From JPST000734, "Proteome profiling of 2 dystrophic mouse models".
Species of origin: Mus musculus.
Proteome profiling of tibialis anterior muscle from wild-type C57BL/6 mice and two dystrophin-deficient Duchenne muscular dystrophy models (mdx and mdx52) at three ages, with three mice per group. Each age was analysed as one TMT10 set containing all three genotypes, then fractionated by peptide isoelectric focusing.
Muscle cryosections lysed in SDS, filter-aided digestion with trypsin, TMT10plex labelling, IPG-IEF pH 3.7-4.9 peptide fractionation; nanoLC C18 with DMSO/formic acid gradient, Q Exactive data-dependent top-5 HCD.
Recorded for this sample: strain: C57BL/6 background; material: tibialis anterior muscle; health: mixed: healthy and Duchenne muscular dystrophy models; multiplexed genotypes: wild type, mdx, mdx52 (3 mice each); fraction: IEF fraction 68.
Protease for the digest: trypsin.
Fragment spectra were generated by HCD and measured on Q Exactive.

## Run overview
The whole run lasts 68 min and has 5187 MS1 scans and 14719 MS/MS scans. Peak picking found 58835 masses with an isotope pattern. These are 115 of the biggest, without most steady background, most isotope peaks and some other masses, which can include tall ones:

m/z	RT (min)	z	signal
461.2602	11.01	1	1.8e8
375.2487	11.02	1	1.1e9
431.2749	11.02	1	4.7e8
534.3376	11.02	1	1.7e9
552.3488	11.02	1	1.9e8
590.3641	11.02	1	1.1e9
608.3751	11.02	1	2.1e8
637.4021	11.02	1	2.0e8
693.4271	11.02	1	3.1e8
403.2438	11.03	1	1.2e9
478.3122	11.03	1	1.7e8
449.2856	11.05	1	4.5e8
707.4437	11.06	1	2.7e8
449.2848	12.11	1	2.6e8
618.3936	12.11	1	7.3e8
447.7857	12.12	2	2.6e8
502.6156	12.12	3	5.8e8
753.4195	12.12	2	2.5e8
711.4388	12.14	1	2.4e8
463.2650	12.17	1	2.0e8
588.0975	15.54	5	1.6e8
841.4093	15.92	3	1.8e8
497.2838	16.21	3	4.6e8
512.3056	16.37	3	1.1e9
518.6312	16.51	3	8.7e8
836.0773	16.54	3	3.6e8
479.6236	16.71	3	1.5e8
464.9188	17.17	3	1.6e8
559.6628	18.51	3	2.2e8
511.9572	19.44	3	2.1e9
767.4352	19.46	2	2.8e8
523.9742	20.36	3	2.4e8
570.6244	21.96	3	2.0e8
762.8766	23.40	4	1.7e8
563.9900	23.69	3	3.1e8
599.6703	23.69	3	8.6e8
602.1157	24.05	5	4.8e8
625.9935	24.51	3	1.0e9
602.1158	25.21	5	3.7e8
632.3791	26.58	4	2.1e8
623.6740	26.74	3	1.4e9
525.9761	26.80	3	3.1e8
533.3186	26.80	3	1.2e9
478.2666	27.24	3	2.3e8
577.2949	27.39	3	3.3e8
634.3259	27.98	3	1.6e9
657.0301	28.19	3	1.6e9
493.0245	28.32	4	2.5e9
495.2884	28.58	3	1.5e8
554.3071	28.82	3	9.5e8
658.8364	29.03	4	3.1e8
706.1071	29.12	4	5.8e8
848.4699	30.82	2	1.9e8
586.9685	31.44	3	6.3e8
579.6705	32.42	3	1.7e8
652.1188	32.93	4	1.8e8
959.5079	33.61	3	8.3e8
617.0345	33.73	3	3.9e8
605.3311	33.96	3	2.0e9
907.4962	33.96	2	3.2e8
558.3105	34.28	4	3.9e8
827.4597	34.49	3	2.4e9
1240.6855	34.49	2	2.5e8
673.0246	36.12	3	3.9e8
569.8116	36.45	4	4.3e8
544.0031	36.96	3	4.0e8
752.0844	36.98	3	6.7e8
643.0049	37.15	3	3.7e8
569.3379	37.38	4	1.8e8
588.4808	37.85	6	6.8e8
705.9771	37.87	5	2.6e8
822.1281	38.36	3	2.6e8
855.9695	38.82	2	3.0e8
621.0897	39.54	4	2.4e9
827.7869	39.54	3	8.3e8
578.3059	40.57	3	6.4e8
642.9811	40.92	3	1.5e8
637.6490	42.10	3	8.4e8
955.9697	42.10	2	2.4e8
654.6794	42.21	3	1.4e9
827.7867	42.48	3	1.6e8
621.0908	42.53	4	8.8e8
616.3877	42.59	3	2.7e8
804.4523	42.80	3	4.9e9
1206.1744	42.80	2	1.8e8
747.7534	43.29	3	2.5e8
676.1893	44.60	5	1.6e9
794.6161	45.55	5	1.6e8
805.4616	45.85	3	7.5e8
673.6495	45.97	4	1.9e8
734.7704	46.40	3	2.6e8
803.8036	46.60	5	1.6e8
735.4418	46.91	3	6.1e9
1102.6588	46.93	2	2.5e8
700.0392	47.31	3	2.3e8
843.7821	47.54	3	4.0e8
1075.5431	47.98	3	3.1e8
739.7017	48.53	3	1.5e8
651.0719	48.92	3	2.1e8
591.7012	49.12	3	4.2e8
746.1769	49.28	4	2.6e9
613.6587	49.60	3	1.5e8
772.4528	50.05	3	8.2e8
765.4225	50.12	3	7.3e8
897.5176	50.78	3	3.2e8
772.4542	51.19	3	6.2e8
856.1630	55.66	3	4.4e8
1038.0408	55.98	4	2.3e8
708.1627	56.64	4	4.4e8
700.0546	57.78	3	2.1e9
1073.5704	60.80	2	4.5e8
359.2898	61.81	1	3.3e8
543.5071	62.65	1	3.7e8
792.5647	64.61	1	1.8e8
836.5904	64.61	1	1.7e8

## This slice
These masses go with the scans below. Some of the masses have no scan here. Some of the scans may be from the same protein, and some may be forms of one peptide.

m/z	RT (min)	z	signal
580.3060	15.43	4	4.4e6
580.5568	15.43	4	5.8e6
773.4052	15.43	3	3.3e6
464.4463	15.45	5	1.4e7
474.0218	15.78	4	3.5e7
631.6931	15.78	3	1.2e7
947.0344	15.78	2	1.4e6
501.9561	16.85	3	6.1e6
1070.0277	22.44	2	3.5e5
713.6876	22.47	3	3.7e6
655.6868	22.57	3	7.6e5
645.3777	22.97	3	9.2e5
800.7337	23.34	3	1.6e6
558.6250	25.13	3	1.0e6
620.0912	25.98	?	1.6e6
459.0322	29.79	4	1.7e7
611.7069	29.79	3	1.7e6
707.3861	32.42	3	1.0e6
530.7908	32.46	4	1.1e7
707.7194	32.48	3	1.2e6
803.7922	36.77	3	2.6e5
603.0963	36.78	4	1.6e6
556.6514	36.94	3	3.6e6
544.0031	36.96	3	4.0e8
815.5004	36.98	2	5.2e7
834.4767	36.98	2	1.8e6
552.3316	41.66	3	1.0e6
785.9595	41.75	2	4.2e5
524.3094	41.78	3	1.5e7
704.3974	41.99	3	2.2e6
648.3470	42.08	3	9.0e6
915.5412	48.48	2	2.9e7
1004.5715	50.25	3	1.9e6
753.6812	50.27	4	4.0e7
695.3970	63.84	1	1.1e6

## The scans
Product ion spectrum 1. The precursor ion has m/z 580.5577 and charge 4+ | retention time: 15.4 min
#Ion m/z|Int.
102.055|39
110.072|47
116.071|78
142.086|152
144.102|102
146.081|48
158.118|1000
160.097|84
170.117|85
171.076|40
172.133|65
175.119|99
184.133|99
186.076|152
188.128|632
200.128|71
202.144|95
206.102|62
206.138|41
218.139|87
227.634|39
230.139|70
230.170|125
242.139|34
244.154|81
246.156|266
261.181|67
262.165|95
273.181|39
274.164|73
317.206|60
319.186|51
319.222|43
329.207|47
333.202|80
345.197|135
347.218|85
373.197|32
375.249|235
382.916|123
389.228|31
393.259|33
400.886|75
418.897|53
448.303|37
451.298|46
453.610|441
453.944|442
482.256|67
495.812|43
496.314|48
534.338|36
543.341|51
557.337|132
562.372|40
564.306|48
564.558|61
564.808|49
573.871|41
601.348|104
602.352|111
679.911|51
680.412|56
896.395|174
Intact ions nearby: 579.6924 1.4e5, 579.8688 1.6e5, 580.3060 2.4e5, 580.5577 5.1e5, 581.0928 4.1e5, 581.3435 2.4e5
Best candidate: (tmt)-DHSM(ox)EDPDK(tmt)K(tmt)GEAR with an M+1 precursor (tentative, 45%)
Identified fragments: immonium E 102.055, immonium H 110.072, y1 175.119, cleaved tag 230.170, y2 246.156, a1 317.206, b1 345.197, y6^3 382.916, y8^3 453.610, y8^3 M+1 453.944, b2 482.256, parent-64^4 564.306, parent-64^4 M+1 564.558, parent-64^4 M+2 564.808, y6^2 573.871, y8^2 679.911, y8^2 M+1 680.412, b6-64 896.395

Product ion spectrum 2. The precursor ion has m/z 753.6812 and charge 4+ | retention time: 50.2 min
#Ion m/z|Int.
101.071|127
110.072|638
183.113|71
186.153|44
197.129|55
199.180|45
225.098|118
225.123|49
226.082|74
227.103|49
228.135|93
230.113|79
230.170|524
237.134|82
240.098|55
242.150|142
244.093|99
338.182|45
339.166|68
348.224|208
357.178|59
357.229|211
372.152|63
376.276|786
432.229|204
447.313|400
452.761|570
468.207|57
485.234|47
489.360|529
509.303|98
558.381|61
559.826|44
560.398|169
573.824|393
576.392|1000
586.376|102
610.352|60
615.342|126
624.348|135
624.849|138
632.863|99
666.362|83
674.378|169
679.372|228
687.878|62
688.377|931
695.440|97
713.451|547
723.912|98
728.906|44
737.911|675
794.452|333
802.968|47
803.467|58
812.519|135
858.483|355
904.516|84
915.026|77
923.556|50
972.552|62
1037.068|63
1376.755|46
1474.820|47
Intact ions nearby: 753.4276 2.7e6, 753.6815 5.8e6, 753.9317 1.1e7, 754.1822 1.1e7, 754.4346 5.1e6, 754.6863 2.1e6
Best candidate: (tmt)-SDK(tmt)DLETQVIQLNEQVHSLK(tmt) (firm, 99%)
Identified fragments: immonium Q 101.071, immonium H 110.072, int HS 225.098, int NE-18 226.082, int QV 228.135, int TQ 230.113, cleaved tag 230.170, int VH 237.134, int IQ 242.150, int NE 244.093, int HSL 338.182, int LNE-18 339.166, y4-18^2 348.224, int LNE 357.178, y4^2 357.229, int NEQ 372.152, y1 376.276, b2 432.229, b4^2 452.761, int QLNE 485.234, y2 489.360, b5^2 509.303, y3-18 558.381, b6^2 573.824, y3 576.392, int K(tmt)DL 586.376, b7-18^2 615.342, b7^2 624.348, b7^2 M+1 624.849, b8-18^2 679.372, b8^2 688.377, y4-18 695.440, y4 713.451, b9-18^2 728.906, b9^2 737.911, b10^2 794.452, y5 812.519, b11^2 858.483, b4 904.516, b12^2 915.026, y6-17 923.556, b9 1474.820

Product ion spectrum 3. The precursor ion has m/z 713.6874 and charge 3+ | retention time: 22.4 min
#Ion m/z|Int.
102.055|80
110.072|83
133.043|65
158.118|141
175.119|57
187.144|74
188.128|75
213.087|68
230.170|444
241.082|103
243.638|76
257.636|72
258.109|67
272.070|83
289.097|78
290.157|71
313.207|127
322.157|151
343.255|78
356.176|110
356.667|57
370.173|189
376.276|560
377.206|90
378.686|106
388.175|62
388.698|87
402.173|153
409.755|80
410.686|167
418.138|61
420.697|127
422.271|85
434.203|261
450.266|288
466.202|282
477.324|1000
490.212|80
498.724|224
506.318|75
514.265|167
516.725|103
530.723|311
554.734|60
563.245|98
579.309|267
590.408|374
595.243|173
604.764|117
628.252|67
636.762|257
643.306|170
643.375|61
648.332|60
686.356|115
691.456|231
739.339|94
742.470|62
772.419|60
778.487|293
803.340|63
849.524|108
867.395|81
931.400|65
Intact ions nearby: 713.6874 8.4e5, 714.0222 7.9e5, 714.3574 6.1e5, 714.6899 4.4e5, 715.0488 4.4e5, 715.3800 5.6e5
Best candidate: (tmt)-M(ox)HEC(cam)QEETASTLTK(tmt) (firm, 99%)
Identified fragments: immonium E 102.055, immonium H 110.072, immonium C(cam) 133.043, cleaved tag 230.170, b2^2 257.636, int QE 258.109, int C(cam)Q 289.097, b3^2 322.157, y1 376.276, b1 377.206, b4^2 402.173, int EC(cam)Q 418.138, b2-64 450.266, b5^2 466.202, y2 477.324, b2 514.265, b6^2 530.723, b3-64 579.309, y3 590.408, b7^2 595.243, b8-18^2 636.762, b3 643.306, y4 691.456, b4-64 739.339, y5 778.487, b4 803.340, y6 849.524, b5-64 867.395, b5 931.400

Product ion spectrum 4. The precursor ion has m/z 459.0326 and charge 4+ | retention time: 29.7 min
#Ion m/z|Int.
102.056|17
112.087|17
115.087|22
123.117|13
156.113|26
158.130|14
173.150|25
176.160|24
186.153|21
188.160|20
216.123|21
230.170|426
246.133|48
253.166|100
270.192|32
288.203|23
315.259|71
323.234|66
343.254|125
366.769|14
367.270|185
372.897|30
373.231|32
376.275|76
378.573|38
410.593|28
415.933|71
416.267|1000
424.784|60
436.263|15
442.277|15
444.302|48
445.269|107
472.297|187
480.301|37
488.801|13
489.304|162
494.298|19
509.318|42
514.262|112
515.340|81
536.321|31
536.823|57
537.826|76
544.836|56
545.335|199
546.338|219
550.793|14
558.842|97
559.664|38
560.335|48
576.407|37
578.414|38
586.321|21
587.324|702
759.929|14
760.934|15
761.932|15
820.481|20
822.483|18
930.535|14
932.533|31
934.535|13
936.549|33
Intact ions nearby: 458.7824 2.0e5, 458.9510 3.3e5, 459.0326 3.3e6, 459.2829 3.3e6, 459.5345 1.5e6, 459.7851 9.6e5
Best candidate: (tmt)-LEDIREDK(tmt)K(tmt) (firm, 99%)
Identified fragments: immonium E 102.056, immonium R-17 112.087, cleaved tag 230.170, int IR 270.192, a1 315.259, b1 343.254, y2^2 367.270, y1 376.275, y5^3 378.573, y6^3 416.267, y3^2 424.784, a2 444.302, b2 472.297, y4-18^2 480.301, y4^2 489.304, int EDIR 514.262, b7^2 550.793, y5-17^2 558.842, b3 587.324

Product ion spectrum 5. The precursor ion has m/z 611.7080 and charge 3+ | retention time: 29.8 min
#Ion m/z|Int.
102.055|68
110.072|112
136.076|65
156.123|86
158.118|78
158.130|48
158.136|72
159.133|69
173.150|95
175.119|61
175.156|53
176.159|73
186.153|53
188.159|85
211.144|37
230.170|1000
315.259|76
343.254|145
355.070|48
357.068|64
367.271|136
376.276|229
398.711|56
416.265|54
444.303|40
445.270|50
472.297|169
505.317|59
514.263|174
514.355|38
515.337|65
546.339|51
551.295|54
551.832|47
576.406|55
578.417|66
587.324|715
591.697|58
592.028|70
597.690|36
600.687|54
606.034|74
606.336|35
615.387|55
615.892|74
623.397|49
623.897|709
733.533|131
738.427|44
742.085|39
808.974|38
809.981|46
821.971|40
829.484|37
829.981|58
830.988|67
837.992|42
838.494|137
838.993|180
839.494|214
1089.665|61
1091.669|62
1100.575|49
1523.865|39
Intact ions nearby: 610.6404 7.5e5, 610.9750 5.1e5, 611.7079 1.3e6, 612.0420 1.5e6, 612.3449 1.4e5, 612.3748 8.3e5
Same neutral mass as scan 4, at another charge and at about the same time. The peaks in common include scan 4's b1, b2, b3, y1, y2^2 and y6^3.
Best candidate: (tmt)-LEDIREDK(tmt)K(tmt) (firm, 98%)
Identified fragments: immonium E 102.055, cleaved tag 230.170, a1 315.259, b1 343.254, y2^2 367.271, y1 376.276, y6^3 416.265, a2 444.303, b2 472.297, int EDIR 514.263, b3 587.324, parent-17^3 606.034, y6-17^2 615.387, y6-17^2 M+1 615.892, y6^2 623.897, y2 733.533, b5-18 838.494, b7 1100.575

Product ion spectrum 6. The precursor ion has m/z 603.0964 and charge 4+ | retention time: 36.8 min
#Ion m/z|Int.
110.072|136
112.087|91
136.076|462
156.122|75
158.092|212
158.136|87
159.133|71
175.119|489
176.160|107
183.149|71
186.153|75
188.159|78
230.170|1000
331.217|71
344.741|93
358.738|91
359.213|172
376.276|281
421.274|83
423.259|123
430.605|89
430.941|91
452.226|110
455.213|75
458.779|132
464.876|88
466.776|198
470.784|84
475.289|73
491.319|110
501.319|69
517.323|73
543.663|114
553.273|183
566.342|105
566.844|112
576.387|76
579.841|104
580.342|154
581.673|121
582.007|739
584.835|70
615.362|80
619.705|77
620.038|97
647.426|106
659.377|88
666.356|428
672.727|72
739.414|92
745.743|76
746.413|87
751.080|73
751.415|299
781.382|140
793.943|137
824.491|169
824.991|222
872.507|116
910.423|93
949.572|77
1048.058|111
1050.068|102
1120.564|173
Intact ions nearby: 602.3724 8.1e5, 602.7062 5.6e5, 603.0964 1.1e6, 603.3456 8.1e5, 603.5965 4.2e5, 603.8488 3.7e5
Best candidate: (tmt)-EK(tmt)SEK(tmt)PLEDLTGGYR (firm, 99%)
Identified fragments: immonium R-17 112.087, immonium Y 136.076, y1-17 158.092, y1 175.119, cleaved tag 230.170, a1 331.217, b2^2 358.738, b1 359.213, b5^3 430.605, b5^3 M+1 430.941, y4 452.226, int PLED 455.213, b4^2 466.776, b8^3 543.663, y5 553.273, b9^3 582.007, b10^3 619.705, b10^3 M+1 620.038, y6 666.356, y11^2 739.414, y7 781.382, b9^2 872.507, y8 910.423, y10 1120.564

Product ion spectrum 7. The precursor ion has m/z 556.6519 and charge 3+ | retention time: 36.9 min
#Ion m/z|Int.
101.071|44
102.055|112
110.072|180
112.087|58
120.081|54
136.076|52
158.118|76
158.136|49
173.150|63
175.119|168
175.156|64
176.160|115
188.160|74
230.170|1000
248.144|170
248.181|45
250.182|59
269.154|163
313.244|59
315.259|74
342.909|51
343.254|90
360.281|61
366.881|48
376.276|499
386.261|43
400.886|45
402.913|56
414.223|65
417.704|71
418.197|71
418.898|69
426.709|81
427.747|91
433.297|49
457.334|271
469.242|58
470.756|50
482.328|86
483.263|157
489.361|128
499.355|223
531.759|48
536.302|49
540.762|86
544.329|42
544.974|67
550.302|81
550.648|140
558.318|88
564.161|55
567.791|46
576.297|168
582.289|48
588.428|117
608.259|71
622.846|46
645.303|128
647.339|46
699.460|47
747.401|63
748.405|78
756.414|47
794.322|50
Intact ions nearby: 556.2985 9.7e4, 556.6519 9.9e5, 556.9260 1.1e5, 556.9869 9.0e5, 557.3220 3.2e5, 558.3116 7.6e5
Best candidate: (tmt)-IREGEVEVLK(tmt) plus a calcium ion in place of two protons (+37.947 Da), site not determined (good, 90%)
Identified fragments: immonium E 102.055, immonium R-17 112.087, cleaved tag 230.170, b2^2 250.182, a1 315.259, b1 343.254, y1 376.276, y5^2 427.747, b2-17 482.328, y6-18^2 483.263, y2 489.361, b2 499.355, b7-18^2 531.759, b7^2 540.762, parent-18^3 550.648, y8-18^2 576.297, y3 588.428

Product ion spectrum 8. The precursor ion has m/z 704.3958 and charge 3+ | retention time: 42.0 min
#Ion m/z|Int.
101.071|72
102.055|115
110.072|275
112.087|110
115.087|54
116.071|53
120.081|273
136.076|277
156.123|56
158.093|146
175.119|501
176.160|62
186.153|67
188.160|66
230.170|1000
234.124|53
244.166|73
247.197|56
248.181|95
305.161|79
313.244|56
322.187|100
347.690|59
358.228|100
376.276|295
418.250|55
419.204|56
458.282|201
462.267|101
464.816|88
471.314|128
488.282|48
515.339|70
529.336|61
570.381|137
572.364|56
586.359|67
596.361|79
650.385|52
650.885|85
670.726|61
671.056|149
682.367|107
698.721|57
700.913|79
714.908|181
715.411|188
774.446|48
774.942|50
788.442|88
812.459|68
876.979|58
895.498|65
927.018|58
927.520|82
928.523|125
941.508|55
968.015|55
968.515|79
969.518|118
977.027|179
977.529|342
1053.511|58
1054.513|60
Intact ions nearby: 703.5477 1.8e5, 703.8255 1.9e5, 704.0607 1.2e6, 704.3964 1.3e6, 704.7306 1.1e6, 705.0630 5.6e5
Best candidate: (tmt)-QLVPVRDQSLQ(deam)EELAR (speculative, 25%); alternatively (tmt)-QLVPVRDQ(deam)SLQEELAR (speculative, 25%); alternatively (tmt)-QLVPVRDQSLQEELAR with an M+1 precursor (speculative, 5%)
Identified fragments under the best match: immonium Q 101.071, immonium E 102.055, immonium R-17 112.087, y1-17 158.093, y1 175.119, cleaved tag 230.170, b1 358.228, b2 471.314, y4 488.282, b3 570.381, parent-17^3 698.721, b12^2 812.459, b13^2 876.979

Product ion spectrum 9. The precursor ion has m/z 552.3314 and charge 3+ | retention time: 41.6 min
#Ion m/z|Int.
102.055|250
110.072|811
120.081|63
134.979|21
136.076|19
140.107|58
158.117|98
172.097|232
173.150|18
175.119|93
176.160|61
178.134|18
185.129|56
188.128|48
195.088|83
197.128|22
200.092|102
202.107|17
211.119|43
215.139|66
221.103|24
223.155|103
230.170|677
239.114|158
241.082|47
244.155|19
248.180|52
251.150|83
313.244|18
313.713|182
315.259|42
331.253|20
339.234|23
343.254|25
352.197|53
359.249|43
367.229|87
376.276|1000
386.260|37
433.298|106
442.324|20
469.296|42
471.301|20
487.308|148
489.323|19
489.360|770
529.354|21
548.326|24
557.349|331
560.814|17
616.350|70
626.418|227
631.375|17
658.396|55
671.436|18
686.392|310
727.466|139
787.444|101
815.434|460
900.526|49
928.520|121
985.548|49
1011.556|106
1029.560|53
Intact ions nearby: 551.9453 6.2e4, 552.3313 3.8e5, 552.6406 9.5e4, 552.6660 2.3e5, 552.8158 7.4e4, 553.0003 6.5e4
Best candidate: (tmt)-VK(succ)EEITHIK(tmt) (good, 90%)
Identified fragments: immonium E 102.055, immonium H 110.072, int IT-18 197.128, int TH-28 211.119, int IT 215.139, int TH-18 221.103, int HI-28 223.155, cleaved tag 230.170, int TH 239.114, int HI 251.150, y3^2 313.713, int ITH 352.197, y1-17 359.249, y1 376.276, y2 489.360, a2 529.354, b2 557.349, y3 626.418, a3 658.396, b3 686.392, y4 727.466, a4 787.444, b4 815.434, a5 900.526, b5 928.520, b6-18 1011.556, b6 1029.560

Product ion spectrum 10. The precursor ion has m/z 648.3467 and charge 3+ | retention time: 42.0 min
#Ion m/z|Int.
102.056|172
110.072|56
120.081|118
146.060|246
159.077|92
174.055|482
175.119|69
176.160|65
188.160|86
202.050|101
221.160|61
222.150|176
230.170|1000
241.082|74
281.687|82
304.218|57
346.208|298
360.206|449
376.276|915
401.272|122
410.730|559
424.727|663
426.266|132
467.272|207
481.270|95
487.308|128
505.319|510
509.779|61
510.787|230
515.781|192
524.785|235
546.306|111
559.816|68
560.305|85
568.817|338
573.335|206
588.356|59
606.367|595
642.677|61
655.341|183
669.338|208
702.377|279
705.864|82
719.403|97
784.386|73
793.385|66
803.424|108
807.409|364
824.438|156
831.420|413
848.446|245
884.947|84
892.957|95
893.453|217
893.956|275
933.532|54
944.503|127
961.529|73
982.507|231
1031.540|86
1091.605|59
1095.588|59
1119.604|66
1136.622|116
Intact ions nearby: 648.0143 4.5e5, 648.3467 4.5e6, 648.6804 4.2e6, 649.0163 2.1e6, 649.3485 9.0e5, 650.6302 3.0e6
Best candidate: (tmt)-GRFEELSAW(diox)TEK(tmt) (good, 90%)
Identified fragments: immonium E 102.056, immonium F 120.081, int SA 159.077, b2^2 222.150, cleaved tag 230.170, b4^2 360.206, y1 376.276, b5^2 424.727, b2-17 426.266, b6^2 481.270, y2-18 487.308, y2 505.319, b7-18^2 515.781, b7^2 524.785, b8^2 560.305, b3-17 573.335, y3-18 588.356, y3 606.367, parent-17^3 642.677, b9^2 669.338, b4-17 702.377, b4 719.403, b11^2 784.386, y4-17 807.409, y4 824.438, b5-17 831.420, b5 848.446, a6 933.532, b6-17 944.503, b6 961.529, y6 982.507, b7-17 1031.540, a8 1091.605, y7 1095.588, b8 1119.604

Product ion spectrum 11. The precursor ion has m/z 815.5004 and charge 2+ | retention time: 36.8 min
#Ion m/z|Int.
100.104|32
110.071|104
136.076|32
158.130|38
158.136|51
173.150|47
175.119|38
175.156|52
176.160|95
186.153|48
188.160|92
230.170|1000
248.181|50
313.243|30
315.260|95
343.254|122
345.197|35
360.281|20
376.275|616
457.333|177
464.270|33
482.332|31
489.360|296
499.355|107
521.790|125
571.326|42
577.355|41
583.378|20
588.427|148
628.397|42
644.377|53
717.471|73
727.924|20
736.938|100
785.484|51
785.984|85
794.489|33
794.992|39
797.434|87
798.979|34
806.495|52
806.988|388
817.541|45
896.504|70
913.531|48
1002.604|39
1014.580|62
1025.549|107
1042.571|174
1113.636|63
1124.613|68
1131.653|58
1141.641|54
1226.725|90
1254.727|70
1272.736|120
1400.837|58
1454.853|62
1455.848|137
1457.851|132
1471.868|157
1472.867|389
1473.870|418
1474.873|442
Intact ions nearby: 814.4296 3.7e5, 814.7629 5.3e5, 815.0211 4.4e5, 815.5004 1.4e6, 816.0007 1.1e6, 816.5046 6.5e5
Against scan 7, this peptide measures about 37.95 Da lighter. Recurring here: scan 7's b1, b2, y1, y2 and y3. Shifted by that mass, divided by the ion's charge: that scan's b7^2 to 521.790.
Best candidate: (tmt)-IREGEVEVLK(tmt) (firm, 99%)
Identified fragments: cleaved tag 230.170, a1 315.260, b1 343.254, y1 376.275, b2-17 482.332, y2 489.360, b2 499.355, b7^2 521.790, b8^2 571.326, y3 588.427, b3 628.397, y9^2 644.377, y4 717.471, b5-17 797.434, parent-18^2 806.495, parent-17^2 806.988, b6-17 896.504, b6 913.531, y7 1002.604, a7 1014.580, b7-17 1025.549, b7 1042.571, y8-18 1113.636, b8-17 1124.613, y8 1131.653, b8 1141.641, a9 1226.725, b9 1254.727

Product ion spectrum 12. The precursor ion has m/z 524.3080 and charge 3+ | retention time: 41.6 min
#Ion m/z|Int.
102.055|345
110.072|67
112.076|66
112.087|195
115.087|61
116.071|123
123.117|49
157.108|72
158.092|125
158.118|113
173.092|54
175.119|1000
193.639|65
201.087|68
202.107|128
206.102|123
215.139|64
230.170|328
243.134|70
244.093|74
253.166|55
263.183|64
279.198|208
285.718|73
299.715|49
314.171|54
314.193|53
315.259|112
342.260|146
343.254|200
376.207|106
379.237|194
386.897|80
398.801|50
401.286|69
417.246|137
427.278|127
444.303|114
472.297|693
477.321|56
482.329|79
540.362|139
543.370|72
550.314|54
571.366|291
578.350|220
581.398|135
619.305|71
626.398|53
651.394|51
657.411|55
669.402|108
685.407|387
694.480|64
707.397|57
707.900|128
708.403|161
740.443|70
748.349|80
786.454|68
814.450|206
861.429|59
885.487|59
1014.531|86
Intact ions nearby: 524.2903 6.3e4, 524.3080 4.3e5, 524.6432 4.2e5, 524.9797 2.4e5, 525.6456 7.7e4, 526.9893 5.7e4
Best candidate: (tmt)-LEVNEAELLRR (firm, 99%)
Identified fragments: immonium E 102.055, immonium R-17 112.087, y1-18 157.108, y1-17 158.092, int EA-28 173.092, y1 175.119, int EA 201.087, int EL-28 215.139, cleaved tag 230.170, int EL 243.134, int NE 244.093, y4^2 279.198, int AEL 314.171, y2-17 314.193, a1 315.259, b1 343.254, y6^2 379.237, y3-17 427.278, y3 444.303, b2 472.297, y4-17 540.362, a3 543.370, y9^2 550.314, b3 571.366, a4 657.411, y5-17 669.402, b4 685.407, y6-17 740.443, a5 786.454, b5 814.450, b6 885.487, b7 1014.531

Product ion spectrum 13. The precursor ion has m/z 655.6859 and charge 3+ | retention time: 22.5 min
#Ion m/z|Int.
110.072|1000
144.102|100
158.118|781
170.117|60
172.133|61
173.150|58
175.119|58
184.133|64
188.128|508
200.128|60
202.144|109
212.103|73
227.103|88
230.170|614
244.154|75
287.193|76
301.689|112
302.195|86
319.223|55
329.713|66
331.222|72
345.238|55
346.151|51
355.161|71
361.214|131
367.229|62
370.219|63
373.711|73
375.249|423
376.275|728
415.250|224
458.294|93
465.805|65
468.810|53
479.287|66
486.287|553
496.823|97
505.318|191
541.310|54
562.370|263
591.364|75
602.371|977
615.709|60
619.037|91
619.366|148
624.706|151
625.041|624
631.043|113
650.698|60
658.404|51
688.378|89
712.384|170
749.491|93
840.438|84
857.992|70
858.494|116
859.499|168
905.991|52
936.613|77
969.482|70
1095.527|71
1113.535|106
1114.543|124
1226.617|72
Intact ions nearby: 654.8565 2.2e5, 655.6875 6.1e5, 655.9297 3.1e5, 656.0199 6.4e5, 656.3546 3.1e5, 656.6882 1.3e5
Best candidate: (tmt)-GQAPEQEGSLHPEK(tmt) (firm, 99%)
Identified fragments: immonium H 110.072, int PE 227.103, cleaved tag 230.170, y2-18^2 244.154, b1 287.193, y3^2 301.689, int PEQ 355.161, y4-18^2 361.214, y4^2 370.219, y1 376.275, b2 415.250, a3 458.294, b3 486.287, y2 505.318, y3 602.371, b5 712.384, b6 840.438, b7 969.482, b9-18 1095.527, b9 1113.535, b9 M+1 1114.543, b10 1226.617

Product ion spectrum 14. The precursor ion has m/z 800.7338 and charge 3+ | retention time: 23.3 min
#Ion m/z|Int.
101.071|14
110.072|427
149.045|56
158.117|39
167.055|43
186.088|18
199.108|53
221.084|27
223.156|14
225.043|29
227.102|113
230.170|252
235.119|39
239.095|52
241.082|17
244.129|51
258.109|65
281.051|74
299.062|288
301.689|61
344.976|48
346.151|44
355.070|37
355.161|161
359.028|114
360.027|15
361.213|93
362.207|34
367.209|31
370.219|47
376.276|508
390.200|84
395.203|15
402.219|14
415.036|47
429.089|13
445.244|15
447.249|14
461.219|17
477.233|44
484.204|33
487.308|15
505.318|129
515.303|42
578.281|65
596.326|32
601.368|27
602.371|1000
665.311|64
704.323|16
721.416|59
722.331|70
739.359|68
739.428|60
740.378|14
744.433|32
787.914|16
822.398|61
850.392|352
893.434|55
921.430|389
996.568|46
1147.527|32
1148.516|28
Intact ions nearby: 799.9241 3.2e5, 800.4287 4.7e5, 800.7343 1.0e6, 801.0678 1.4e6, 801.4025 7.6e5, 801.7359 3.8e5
Compared with scan 13, the neutral mass is about 435.14 Da heavier. Shared peaks include scan 13's y1, y2, y3, y3^2 and y4^2. Moved by the same mass: scan 13's b1 to 722.331 (b5 here), b2 to 850.392 (b6 here), b3 to 921.430 (b7 here), b5 to 1147.527 (b9 here).
Best candidate: (tmt)-C(cam)STSGQAPEQEGSLHPEK(tmt) (firm, 99%)
Identified fragments: immonium Q 101.071, immonium H 110.072, int GQ 186.088, int PE-28 199.108, int PE 227.102, cleaved tag 230.170, int HP 235.119, int EQ 258.109, y3^2 301.689, int PEQ 355.161, y4-18^2 361.213, a1 362.207, y4^2 370.219, y1 376.276, b1 390.200, int GSLH 395.203, b2 477.233, int PEQE 484.204, y2-18 487.308, y2 505.318, b3 578.281, y3 602.371, b4 665.311, b5-18 704.323, y4-18 721.416, b5 722.331, y4 739.428, a6 822.398, b6 850.392, a7 893.434, b7 921.430, y7 996.568, b9 1147.527

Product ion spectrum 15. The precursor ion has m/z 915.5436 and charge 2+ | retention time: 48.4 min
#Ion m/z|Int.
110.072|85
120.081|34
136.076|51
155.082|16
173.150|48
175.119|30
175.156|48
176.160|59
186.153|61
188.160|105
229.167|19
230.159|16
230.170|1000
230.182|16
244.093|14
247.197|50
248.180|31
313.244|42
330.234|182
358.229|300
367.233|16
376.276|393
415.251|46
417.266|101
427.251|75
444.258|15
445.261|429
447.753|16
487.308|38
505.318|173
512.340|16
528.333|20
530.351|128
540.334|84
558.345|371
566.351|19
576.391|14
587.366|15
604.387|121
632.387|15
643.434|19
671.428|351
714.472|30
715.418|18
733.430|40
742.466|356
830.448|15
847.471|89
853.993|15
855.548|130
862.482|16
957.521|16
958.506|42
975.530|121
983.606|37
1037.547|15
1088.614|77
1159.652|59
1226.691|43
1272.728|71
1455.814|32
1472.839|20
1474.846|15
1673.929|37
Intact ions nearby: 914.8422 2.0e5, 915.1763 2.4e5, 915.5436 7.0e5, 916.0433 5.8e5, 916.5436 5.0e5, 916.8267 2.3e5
Best candidate: (tmt)-QSILAIQNEVEK(tmt) (firm, 99%)
Identified fragments: cleaved tag 230.170, int NE 244.093, a1 330.234, b1 358.229, y1 376.276, a2 417.266, b2-18 427.251, b2 445.261, y2-18 487.308, y2 505.318, a3 530.351, b3-18 540.334, b3 558.345, y3 604.387, a4 643.434, b4 671.428, a5 714.472, y4-18 715.418, y4 733.430, b5 742.466, y5-17 830.448, y5 847.471, b6 855.548, y6-18 957.521, y6-17 958.506, y6 975.530, b7 983.606, y7 1088.614, y8 1159.652, b9 1226.691, y9 1272.728, y11-17 1455.814, y11 1472.839

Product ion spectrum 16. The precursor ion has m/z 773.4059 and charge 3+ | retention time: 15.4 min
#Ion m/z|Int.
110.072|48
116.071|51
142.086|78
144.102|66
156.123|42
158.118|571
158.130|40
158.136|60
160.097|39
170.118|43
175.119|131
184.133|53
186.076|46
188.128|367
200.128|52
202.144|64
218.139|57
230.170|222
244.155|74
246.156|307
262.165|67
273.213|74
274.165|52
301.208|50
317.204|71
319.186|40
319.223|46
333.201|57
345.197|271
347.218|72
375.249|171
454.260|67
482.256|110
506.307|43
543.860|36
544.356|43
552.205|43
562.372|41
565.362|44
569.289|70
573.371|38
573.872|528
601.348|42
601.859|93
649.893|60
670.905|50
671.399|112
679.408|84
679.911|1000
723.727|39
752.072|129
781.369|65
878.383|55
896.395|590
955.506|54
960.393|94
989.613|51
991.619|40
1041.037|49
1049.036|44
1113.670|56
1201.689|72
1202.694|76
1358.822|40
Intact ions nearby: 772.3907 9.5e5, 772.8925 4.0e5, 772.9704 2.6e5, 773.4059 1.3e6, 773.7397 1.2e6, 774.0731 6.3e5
Best candidate: (tmt)-DHSM(ox)EDPDK(tmt)K(tmt)GEAR (firm, 99%)
Identified fragments: immonium H 110.072, y1 175.119, cleaved tag 230.170, y2 246.156, a1 317.204, b1 345.197, a2 454.260, b2 482.256, y6-17^2 565.362, b3 569.289, y6^2 573.872, y8-18^2 670.905, y8-17^2 671.399, y8^2 679.911, parent-64^3 752.072, b5-64 781.369, b6-64 896.395, b6 960.393, int PDK(tmt)K(tmt)GE 1113.670, y8 1358.822

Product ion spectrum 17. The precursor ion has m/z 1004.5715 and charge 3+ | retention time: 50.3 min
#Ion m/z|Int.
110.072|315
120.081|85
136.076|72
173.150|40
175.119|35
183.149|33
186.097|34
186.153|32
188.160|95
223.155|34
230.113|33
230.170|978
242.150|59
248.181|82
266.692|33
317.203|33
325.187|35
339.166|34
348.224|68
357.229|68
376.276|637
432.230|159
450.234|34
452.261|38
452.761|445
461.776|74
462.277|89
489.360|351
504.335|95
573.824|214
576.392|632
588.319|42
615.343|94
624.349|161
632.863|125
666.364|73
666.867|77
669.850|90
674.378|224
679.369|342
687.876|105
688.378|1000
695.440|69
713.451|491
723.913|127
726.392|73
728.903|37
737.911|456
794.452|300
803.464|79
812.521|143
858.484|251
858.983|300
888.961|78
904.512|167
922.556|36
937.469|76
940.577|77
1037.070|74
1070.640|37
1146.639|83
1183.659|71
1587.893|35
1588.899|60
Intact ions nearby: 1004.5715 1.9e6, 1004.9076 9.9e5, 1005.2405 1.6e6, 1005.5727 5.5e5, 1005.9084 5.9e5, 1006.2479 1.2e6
The same neutral mass as scan 2, at another charge and at about the same time. Shared peaks include that scan's b10^2, b11^2, y1, y2, y3, y4, y4^2 and y5.
Best candidate: (tmt)-SDK(tmt)DLETQVIQLNEQVHSLK(tmt) (firm, 99%)
Identified fragments: immonium H 110.072, int TQ 230.113, cleaved tag 230.170, int IQ 242.150, b1 317.203, y4-18^2 348.224, y4^2 357.229, y1 376.276, b2 432.230, b4^2 452.761, y6-17^2 462.277, y2 489.360, b6^2 573.824, y3 576.392, int DK(tmt)D 588.319, b7-18^2 615.343, b7^2 624.349, b8-18^2 679.369, b8^2 688.378, y4-18 695.440, y4 713.451, b9-18^2 728.903, b9^2 737.911, b10^2 794.452, y5 812.521, b11^2 858.484, b11^2 M+1 858.983, b4 904.512, y6 940.577, b6 1146.639, y8 1183.659, b10 1587.893, b10 M+1 1588.899

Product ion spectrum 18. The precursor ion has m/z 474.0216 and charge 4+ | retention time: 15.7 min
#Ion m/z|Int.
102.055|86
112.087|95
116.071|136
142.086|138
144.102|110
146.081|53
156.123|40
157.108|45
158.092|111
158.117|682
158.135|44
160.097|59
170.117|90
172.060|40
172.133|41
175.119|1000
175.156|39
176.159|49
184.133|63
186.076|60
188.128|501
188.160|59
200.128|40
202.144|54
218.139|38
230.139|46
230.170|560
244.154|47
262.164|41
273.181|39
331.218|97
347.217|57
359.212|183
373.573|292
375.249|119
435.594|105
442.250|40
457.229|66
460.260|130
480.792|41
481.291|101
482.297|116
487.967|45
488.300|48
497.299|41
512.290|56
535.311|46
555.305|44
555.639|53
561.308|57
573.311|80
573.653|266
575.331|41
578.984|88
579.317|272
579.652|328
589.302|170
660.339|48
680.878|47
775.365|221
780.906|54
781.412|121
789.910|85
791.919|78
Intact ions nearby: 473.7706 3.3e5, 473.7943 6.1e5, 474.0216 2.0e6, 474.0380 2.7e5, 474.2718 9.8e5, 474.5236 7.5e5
Best candidate: (tmt)-ETEADK(tmt)K(tmt)NDR (firm, 99%)
Identified fragments: immonium E 102.055, immonium R-17 112.087, y1-18 157.108, y1-17 158.092, y1 175.119, cleaved tag 230.170, a1 331.218, b1 359.212, y5^3 373.573, y7^3 435.594, b2-18 442.250, b2 460.260, b7^3 497.299, y9^3 512.290, b8^3 535.311, a3 561.308, b9^3 573.653, b3 589.302, b4 660.339, b5 775.365

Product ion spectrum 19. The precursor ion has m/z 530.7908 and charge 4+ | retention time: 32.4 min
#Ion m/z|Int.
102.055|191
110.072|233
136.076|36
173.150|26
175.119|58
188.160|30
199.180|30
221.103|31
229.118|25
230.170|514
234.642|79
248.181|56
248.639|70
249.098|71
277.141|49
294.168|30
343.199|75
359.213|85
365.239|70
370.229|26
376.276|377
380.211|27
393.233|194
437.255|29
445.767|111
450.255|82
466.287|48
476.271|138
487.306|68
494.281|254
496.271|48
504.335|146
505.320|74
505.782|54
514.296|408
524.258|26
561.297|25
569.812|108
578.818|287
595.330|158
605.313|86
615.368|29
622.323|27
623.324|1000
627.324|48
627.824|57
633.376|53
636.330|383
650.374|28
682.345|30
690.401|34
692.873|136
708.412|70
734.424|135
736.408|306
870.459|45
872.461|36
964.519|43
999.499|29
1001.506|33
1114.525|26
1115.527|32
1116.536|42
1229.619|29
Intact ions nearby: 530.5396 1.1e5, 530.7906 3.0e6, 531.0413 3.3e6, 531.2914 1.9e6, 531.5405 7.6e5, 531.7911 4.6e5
Best candidate: (tmt)-YTELLDEHRTEQK(tmt) (firm, 99%)
Identified fragments: immonium E 102.055, immonium H 110.072, immonium Y 136.076, int LD 229.118, cleaved tag 230.170, int HR 294.168, y6^3 343.199, a1 365.239, y1 376.276, b1 393.233, y5-17^2 437.255, y5^2 445.767, a2 466.287, b2-18 476.271, y2-17 487.306, b2 494.281, y2 504.335, y6-17^2 505.782, y6^2 514.296, int EHRT 524.258, y7-18^2 569.812, y7^2 578.818, a3 595.330, b3-18 605.313, y3-18 615.368, b3 623.324, y8-18^2 627.324, y8-18^2 M+1 627.824, y3 633.376, y8^2 636.330, y9^2 692.873, a4 708.412, y4 734.424, b4 736.408, b6 964.519

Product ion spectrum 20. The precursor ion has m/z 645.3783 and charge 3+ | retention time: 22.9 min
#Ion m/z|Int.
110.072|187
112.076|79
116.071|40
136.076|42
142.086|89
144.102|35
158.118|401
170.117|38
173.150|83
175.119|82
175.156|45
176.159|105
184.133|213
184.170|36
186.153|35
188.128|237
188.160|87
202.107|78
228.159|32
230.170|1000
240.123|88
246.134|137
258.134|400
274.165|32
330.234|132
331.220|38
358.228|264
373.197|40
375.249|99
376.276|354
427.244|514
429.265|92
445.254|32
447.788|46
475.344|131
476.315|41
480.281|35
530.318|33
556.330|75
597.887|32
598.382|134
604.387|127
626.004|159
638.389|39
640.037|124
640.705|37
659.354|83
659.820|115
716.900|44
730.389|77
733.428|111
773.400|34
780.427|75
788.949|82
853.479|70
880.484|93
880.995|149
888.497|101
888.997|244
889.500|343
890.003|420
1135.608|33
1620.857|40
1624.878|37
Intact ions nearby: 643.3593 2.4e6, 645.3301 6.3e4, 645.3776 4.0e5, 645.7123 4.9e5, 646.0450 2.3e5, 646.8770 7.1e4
Best candidate: (tmt)-QATENAK(tmt)EEVK(tmt) (firm, 99%)
Identified fragments: cleaved tag 230.170, a1 330.234, b1 358.228, y1 376.276, b2 429.265, y2 475.344, b3 530.318, y3 604.387, y7^2 638.389, b4 659.354, b9^2 730.389, y4 733.428, b5 773.400, y10^2 788.949

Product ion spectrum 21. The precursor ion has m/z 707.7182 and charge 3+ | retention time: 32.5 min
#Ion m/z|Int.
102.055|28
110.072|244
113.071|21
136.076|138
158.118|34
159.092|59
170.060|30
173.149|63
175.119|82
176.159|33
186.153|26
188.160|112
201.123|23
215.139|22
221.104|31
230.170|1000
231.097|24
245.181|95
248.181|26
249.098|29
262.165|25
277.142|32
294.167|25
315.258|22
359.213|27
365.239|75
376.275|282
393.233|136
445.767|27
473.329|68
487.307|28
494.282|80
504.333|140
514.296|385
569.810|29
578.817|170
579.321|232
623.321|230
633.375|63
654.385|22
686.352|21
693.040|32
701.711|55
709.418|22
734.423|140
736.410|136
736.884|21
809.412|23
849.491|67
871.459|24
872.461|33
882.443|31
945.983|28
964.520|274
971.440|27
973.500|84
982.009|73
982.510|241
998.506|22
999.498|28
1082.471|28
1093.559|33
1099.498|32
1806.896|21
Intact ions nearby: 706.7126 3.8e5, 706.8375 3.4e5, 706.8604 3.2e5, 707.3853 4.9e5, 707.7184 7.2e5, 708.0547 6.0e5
Best candidate: (tmt)-YTELLDEHRTEQK(tmt) with an M+1 precursor (firm, 99%)
Identified fragments: immonium E 102.055, immonium H 110.072, immonium Y 136.076, cleaved tag 230.170, int TE 231.097, int HR 294.167, a1 365.239, y1 376.275, b1 393.233, y5^2 445.767, y2-17 487.307, b2 494.282, y2 504.333, y6^2 514.296, y7-18^2 569.810, y7^2 578.817, y7^2 M+1 579.321, b3 623.321, y3 633.375, parent-17^3 701.711, y4 734.423, b4 736.410, b5 849.491, b6 964.520, b7 1093.559

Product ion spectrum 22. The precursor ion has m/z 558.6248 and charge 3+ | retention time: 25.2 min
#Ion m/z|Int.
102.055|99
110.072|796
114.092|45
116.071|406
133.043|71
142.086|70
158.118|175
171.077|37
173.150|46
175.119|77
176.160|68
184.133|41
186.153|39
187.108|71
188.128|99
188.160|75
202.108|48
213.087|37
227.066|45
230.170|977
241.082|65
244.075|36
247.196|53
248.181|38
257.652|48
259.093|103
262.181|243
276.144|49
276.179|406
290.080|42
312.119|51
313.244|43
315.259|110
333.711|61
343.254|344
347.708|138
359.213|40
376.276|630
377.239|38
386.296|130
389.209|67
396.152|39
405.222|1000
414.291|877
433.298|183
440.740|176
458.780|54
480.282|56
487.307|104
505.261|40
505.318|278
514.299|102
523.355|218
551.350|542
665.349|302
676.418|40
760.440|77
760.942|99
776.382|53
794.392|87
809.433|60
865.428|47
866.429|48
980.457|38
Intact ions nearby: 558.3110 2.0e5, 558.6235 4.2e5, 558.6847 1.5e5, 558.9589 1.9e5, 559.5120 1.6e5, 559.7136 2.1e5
Best candidate: (tmt)-LAHE(me)DAEC(cam)EK(tmt) (good, 90%)
Identified fragments: immonium E 102.055, immonium H 110.072, immonium C(cam) 133.043, cleaved tag 230.170, int E(me)D-18 241.082, int E(me)D 259.093, b3^2 276.179, int EC(cam) 290.080, a1 315.259, b1 343.254, b4^2 347.708, y1 376.276, a2 386.296, int HE(me)D 396.152, b5^2 405.222, b2 414.291, b6^2 440.740, y2-18 487.307, b7^2 505.261, y2 505.318, a3 523.355, b3 551.350, y3 665.349, y4-18 776.382, y4 794.392, b5 809.433, y5 865.428, y5 M+1 866.429, y6 980.457

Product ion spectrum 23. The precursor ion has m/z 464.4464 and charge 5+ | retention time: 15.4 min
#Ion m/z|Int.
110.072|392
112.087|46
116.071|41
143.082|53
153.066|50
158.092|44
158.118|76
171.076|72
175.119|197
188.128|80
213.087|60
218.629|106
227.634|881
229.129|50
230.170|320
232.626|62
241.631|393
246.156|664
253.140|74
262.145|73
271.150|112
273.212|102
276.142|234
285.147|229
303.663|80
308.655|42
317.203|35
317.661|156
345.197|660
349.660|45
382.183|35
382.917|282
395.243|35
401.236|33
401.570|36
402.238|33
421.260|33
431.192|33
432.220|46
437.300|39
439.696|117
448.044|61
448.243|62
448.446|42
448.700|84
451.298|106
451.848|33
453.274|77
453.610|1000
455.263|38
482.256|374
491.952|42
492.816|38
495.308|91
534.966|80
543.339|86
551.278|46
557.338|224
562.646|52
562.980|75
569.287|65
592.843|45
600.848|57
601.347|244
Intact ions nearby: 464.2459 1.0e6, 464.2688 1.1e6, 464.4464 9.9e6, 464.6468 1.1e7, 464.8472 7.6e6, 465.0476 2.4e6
The same neutral mass as scan 16, at another charge and at about the same time. Recurring here: that scan's b1, b2, b3, y1 and y2.
Best candidate: (tmt)-DHSM(ox)EDPDK(tmt)K(tmt)GEAR (firm, 99%)
Identified fragments: immonium H 110.072, immonium R-17 112.087, y1-17 158.092, y1 175.119, int DP 213.087, y2-17 229.129, cleaved tag 230.170, b2-18^2 232.626, b2^2 241.631, y2 246.156, b3-18^2 276.142, b3^2 285.147, a1 317.203, b1 345.197, b4-18^2 349.660, y6^3 382.917, y5^2 395.243, y7^3 421.260, y4 432.220, y8^3 453.610, b2 482.256, y9^3 491.952, y10^3 534.966, b3-18 551.278, b3 569.287

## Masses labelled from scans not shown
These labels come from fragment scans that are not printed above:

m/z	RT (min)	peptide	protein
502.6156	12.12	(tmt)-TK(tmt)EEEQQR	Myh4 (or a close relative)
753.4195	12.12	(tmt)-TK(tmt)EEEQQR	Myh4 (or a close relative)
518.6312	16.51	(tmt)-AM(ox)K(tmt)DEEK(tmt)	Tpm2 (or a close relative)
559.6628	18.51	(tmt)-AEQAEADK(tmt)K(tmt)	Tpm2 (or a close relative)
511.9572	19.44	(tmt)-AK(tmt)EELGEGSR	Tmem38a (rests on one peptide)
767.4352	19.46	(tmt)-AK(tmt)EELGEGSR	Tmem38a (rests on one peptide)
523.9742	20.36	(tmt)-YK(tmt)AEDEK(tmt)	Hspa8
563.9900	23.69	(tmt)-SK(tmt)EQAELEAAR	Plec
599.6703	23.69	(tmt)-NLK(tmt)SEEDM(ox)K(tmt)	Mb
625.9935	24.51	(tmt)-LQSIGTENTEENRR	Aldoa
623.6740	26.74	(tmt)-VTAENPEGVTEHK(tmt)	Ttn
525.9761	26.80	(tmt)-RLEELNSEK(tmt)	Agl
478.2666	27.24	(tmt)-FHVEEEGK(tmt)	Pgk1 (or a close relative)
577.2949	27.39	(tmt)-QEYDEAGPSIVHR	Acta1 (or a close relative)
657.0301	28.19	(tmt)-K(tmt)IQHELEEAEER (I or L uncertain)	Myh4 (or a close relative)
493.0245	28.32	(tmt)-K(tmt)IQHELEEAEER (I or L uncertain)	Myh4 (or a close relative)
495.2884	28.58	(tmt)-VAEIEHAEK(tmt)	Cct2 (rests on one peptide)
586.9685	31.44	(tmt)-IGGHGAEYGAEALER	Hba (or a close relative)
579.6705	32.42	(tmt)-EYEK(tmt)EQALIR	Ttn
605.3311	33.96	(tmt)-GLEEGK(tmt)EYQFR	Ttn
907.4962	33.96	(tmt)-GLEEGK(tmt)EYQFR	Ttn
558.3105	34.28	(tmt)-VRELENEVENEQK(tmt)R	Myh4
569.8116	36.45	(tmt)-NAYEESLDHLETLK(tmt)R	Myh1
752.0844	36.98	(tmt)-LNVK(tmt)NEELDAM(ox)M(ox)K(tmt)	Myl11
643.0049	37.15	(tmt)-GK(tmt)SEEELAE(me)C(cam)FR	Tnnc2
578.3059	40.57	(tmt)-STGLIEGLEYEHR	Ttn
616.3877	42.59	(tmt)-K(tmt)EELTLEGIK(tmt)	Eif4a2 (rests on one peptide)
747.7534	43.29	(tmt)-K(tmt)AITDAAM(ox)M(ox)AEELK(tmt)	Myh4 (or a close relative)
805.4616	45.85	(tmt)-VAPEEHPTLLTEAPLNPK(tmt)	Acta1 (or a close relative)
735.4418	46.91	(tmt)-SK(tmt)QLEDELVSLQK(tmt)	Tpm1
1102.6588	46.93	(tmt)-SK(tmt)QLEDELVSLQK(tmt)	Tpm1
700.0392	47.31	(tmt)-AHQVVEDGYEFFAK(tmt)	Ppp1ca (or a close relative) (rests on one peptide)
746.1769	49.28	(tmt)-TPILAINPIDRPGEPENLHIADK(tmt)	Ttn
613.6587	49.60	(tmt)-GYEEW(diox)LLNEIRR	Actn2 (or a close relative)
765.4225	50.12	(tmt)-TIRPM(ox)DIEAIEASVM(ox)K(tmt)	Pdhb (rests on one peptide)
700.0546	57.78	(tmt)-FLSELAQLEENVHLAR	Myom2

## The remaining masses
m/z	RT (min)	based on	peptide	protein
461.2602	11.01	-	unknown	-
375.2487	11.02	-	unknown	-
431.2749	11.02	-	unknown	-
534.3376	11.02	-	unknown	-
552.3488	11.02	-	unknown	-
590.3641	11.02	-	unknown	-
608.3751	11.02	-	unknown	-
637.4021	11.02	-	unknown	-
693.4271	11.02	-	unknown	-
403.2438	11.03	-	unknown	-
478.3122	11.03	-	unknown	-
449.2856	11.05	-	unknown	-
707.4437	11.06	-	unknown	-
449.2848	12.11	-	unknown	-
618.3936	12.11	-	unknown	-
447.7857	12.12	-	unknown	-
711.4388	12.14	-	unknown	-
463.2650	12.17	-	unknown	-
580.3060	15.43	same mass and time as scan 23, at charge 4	(tmt)-DHSM(ox)EDPDK(tmt)K(tmt)GEAR	Ube2o
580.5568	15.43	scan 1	(tmt)-DHSM(ox)EDPDK(tmt)K(tmt)GEAR with an M+1 precursor (only a guess)	Ube2o, if the peptide is right
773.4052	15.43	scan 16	(tmt)-DHSM(ox)EDPDK(tmt)K(tmt)GEAR	Ube2o
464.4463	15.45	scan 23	(tmt)-DHSM(ox)EDPDK(tmt)K(tmt)GEAR	Ube2o
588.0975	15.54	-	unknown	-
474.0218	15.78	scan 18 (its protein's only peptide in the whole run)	(tmt)-ETEADK(tmt)K(tmt)NDR	Mrpl46 (rests on one peptide)
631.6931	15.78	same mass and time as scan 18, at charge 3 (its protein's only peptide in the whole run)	(tmt)-ETEADK(tmt)K(tmt)NDR	Mrpl46 (rests on one peptide)
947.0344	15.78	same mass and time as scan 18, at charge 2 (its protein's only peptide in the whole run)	(tmt)-ETEADK(tmt)K(tmt)NDR	Mrpl46 (rests on one peptide)
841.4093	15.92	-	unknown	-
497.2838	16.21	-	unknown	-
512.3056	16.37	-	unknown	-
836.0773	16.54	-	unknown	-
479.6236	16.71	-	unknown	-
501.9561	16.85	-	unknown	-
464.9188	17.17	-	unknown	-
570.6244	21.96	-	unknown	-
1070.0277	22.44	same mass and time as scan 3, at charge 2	(tmt)-M(ox)HEC(cam)QEETASTLTK(tmt)	Xirp2
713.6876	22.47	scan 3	(tmt)-M(ox)HEC(cam)QEETASTLTK(tmt)	Xirp2
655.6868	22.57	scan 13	(tmt)-GQAPEQEGSLHPEK(tmt)	Txlnb
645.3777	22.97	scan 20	(tmt)-QATENAK(tmt)EEVK(tmt)	Eef1g
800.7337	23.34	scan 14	(tmt)-C(cam)STSGQAPEQEGSLHPEK(tmt)	Txlnb
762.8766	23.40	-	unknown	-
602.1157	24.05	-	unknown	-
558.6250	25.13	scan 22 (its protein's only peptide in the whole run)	(tmt)-LAHE(me)DAEC(cam)EK(tmt)	Abcf2 (rests on one peptide)
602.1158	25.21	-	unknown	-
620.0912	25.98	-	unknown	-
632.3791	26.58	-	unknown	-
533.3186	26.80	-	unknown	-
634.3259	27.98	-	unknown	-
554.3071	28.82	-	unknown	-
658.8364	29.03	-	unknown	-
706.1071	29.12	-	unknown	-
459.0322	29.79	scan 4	(tmt)-LEDIREDK(tmt)K(tmt)	Xirp2
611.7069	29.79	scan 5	(tmt)-LEDIREDK(tmt)K(tmt)	Xirp2
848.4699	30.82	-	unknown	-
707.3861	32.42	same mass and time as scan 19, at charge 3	(tmt)-YTELLDEHRTEQK(tmt)	Txlnb
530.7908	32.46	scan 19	(tmt)-YTELLDEHRTEQK(tmt)	Txlnb
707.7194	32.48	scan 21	(tmt)-YTELLDEHRTEQK(tmt) with an M+1 precursor	Txlnb
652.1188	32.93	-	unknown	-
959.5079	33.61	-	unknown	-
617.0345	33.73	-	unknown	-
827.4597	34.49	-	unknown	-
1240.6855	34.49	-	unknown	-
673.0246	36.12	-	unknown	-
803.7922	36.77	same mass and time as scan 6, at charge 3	(tmt)-EK(tmt)SEK(tmt)PLEDLTGGYR	Optn
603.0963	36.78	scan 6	(tmt)-EK(tmt)SEK(tmt)PLEDLTGGYR	Optn
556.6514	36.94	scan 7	(tmt)-IREGEVEVLK(tmt) and a calcium ion in place of two protons (+37.947 Da), position not fixed by the fragments	Cavin1
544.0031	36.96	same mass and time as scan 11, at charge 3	(tmt)-IREGEVEVLK(tmt)	Cavin1
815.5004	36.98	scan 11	(tmt)-IREGEVEVLK(tmt)	Cavin1
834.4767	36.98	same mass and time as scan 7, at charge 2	(tmt)-IREGEVEVLK(tmt) and a calcium ion in place of two protons (+37.947 Da), position not fixed by the fragments	Cavin1
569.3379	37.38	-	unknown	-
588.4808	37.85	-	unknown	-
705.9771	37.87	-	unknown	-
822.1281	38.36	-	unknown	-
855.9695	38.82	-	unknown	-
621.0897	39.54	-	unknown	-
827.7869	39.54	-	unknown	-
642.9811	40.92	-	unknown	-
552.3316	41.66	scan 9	(tmt)-VK(succ)EEITHIK(tmt)	Xirp2
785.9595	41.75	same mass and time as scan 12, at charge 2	(tmt)-LEVNEAELLRR	Cavin1
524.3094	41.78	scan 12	(tmt)-LEVNEAELLRR	Cavin1
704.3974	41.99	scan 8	(tmt)-QLVPVRDQSLQ(deam)EELAR (only a guess)	Actn2, if the peptide is right
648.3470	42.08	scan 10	(tmt)-GRFEELSAW(diox)TEK(tmt)	Optn
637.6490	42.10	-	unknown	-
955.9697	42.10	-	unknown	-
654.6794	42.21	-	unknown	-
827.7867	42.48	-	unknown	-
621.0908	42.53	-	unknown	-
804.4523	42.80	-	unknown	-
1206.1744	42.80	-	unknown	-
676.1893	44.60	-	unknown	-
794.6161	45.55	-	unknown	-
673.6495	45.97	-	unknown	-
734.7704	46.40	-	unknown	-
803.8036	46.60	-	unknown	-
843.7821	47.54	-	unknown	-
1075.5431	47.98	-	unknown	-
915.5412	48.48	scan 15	(tmt)-QSILAIQNEVEK(tmt)	Actn2
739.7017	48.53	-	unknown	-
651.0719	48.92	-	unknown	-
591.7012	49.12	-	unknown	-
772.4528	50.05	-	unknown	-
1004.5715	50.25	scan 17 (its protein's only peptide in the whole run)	(tmt)-SDK(tmt)DLETQVIQLNEQVHSLK(tmt)	Mapre2 (rests on one peptide)
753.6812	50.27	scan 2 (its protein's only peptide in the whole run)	(tmt)-SDK(tmt)DLETQVIQLNEQVHSLK(tmt)	Mapre2 (rests on one peptide)
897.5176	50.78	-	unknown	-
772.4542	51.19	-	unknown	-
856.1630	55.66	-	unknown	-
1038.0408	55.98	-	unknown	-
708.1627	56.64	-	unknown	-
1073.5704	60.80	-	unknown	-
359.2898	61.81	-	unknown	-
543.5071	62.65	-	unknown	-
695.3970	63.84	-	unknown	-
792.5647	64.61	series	likely an ethoxylated polymer, in a series 44.026 Da apart in neutral mass	-
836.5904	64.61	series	likely an ethoxylated polymer, in a series 44.026 Da apart in neutral mass	-

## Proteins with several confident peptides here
- Scans 3, 4, 5 and 9: 3 peptides of Xin actin-binding repeat-containing protein 2 (Xirp2, Q4U4S6). These scans cover residues 440-453, 693-701 and 2748-2756 of its 3784 residues.
- Scans 6 and 10: 2 peptides of Optineurin (Optn, Q8K3K8). These scans cover residues 67-78 and 116-130 of its 584 residues.
- Scans 7, 11 and 12: 2 peptides of Caveolae-associated protein 1 (Cavin1, O54724). These scans cover residues 140-150 and 330-339 of its 392 residues.
- Scans 13, 14, 19 and 21: 3 peptides of Beta-taxilin (Txlnb, Q8VBT1). These scans cover residues 36-53 and 172-184 of its 685 residues.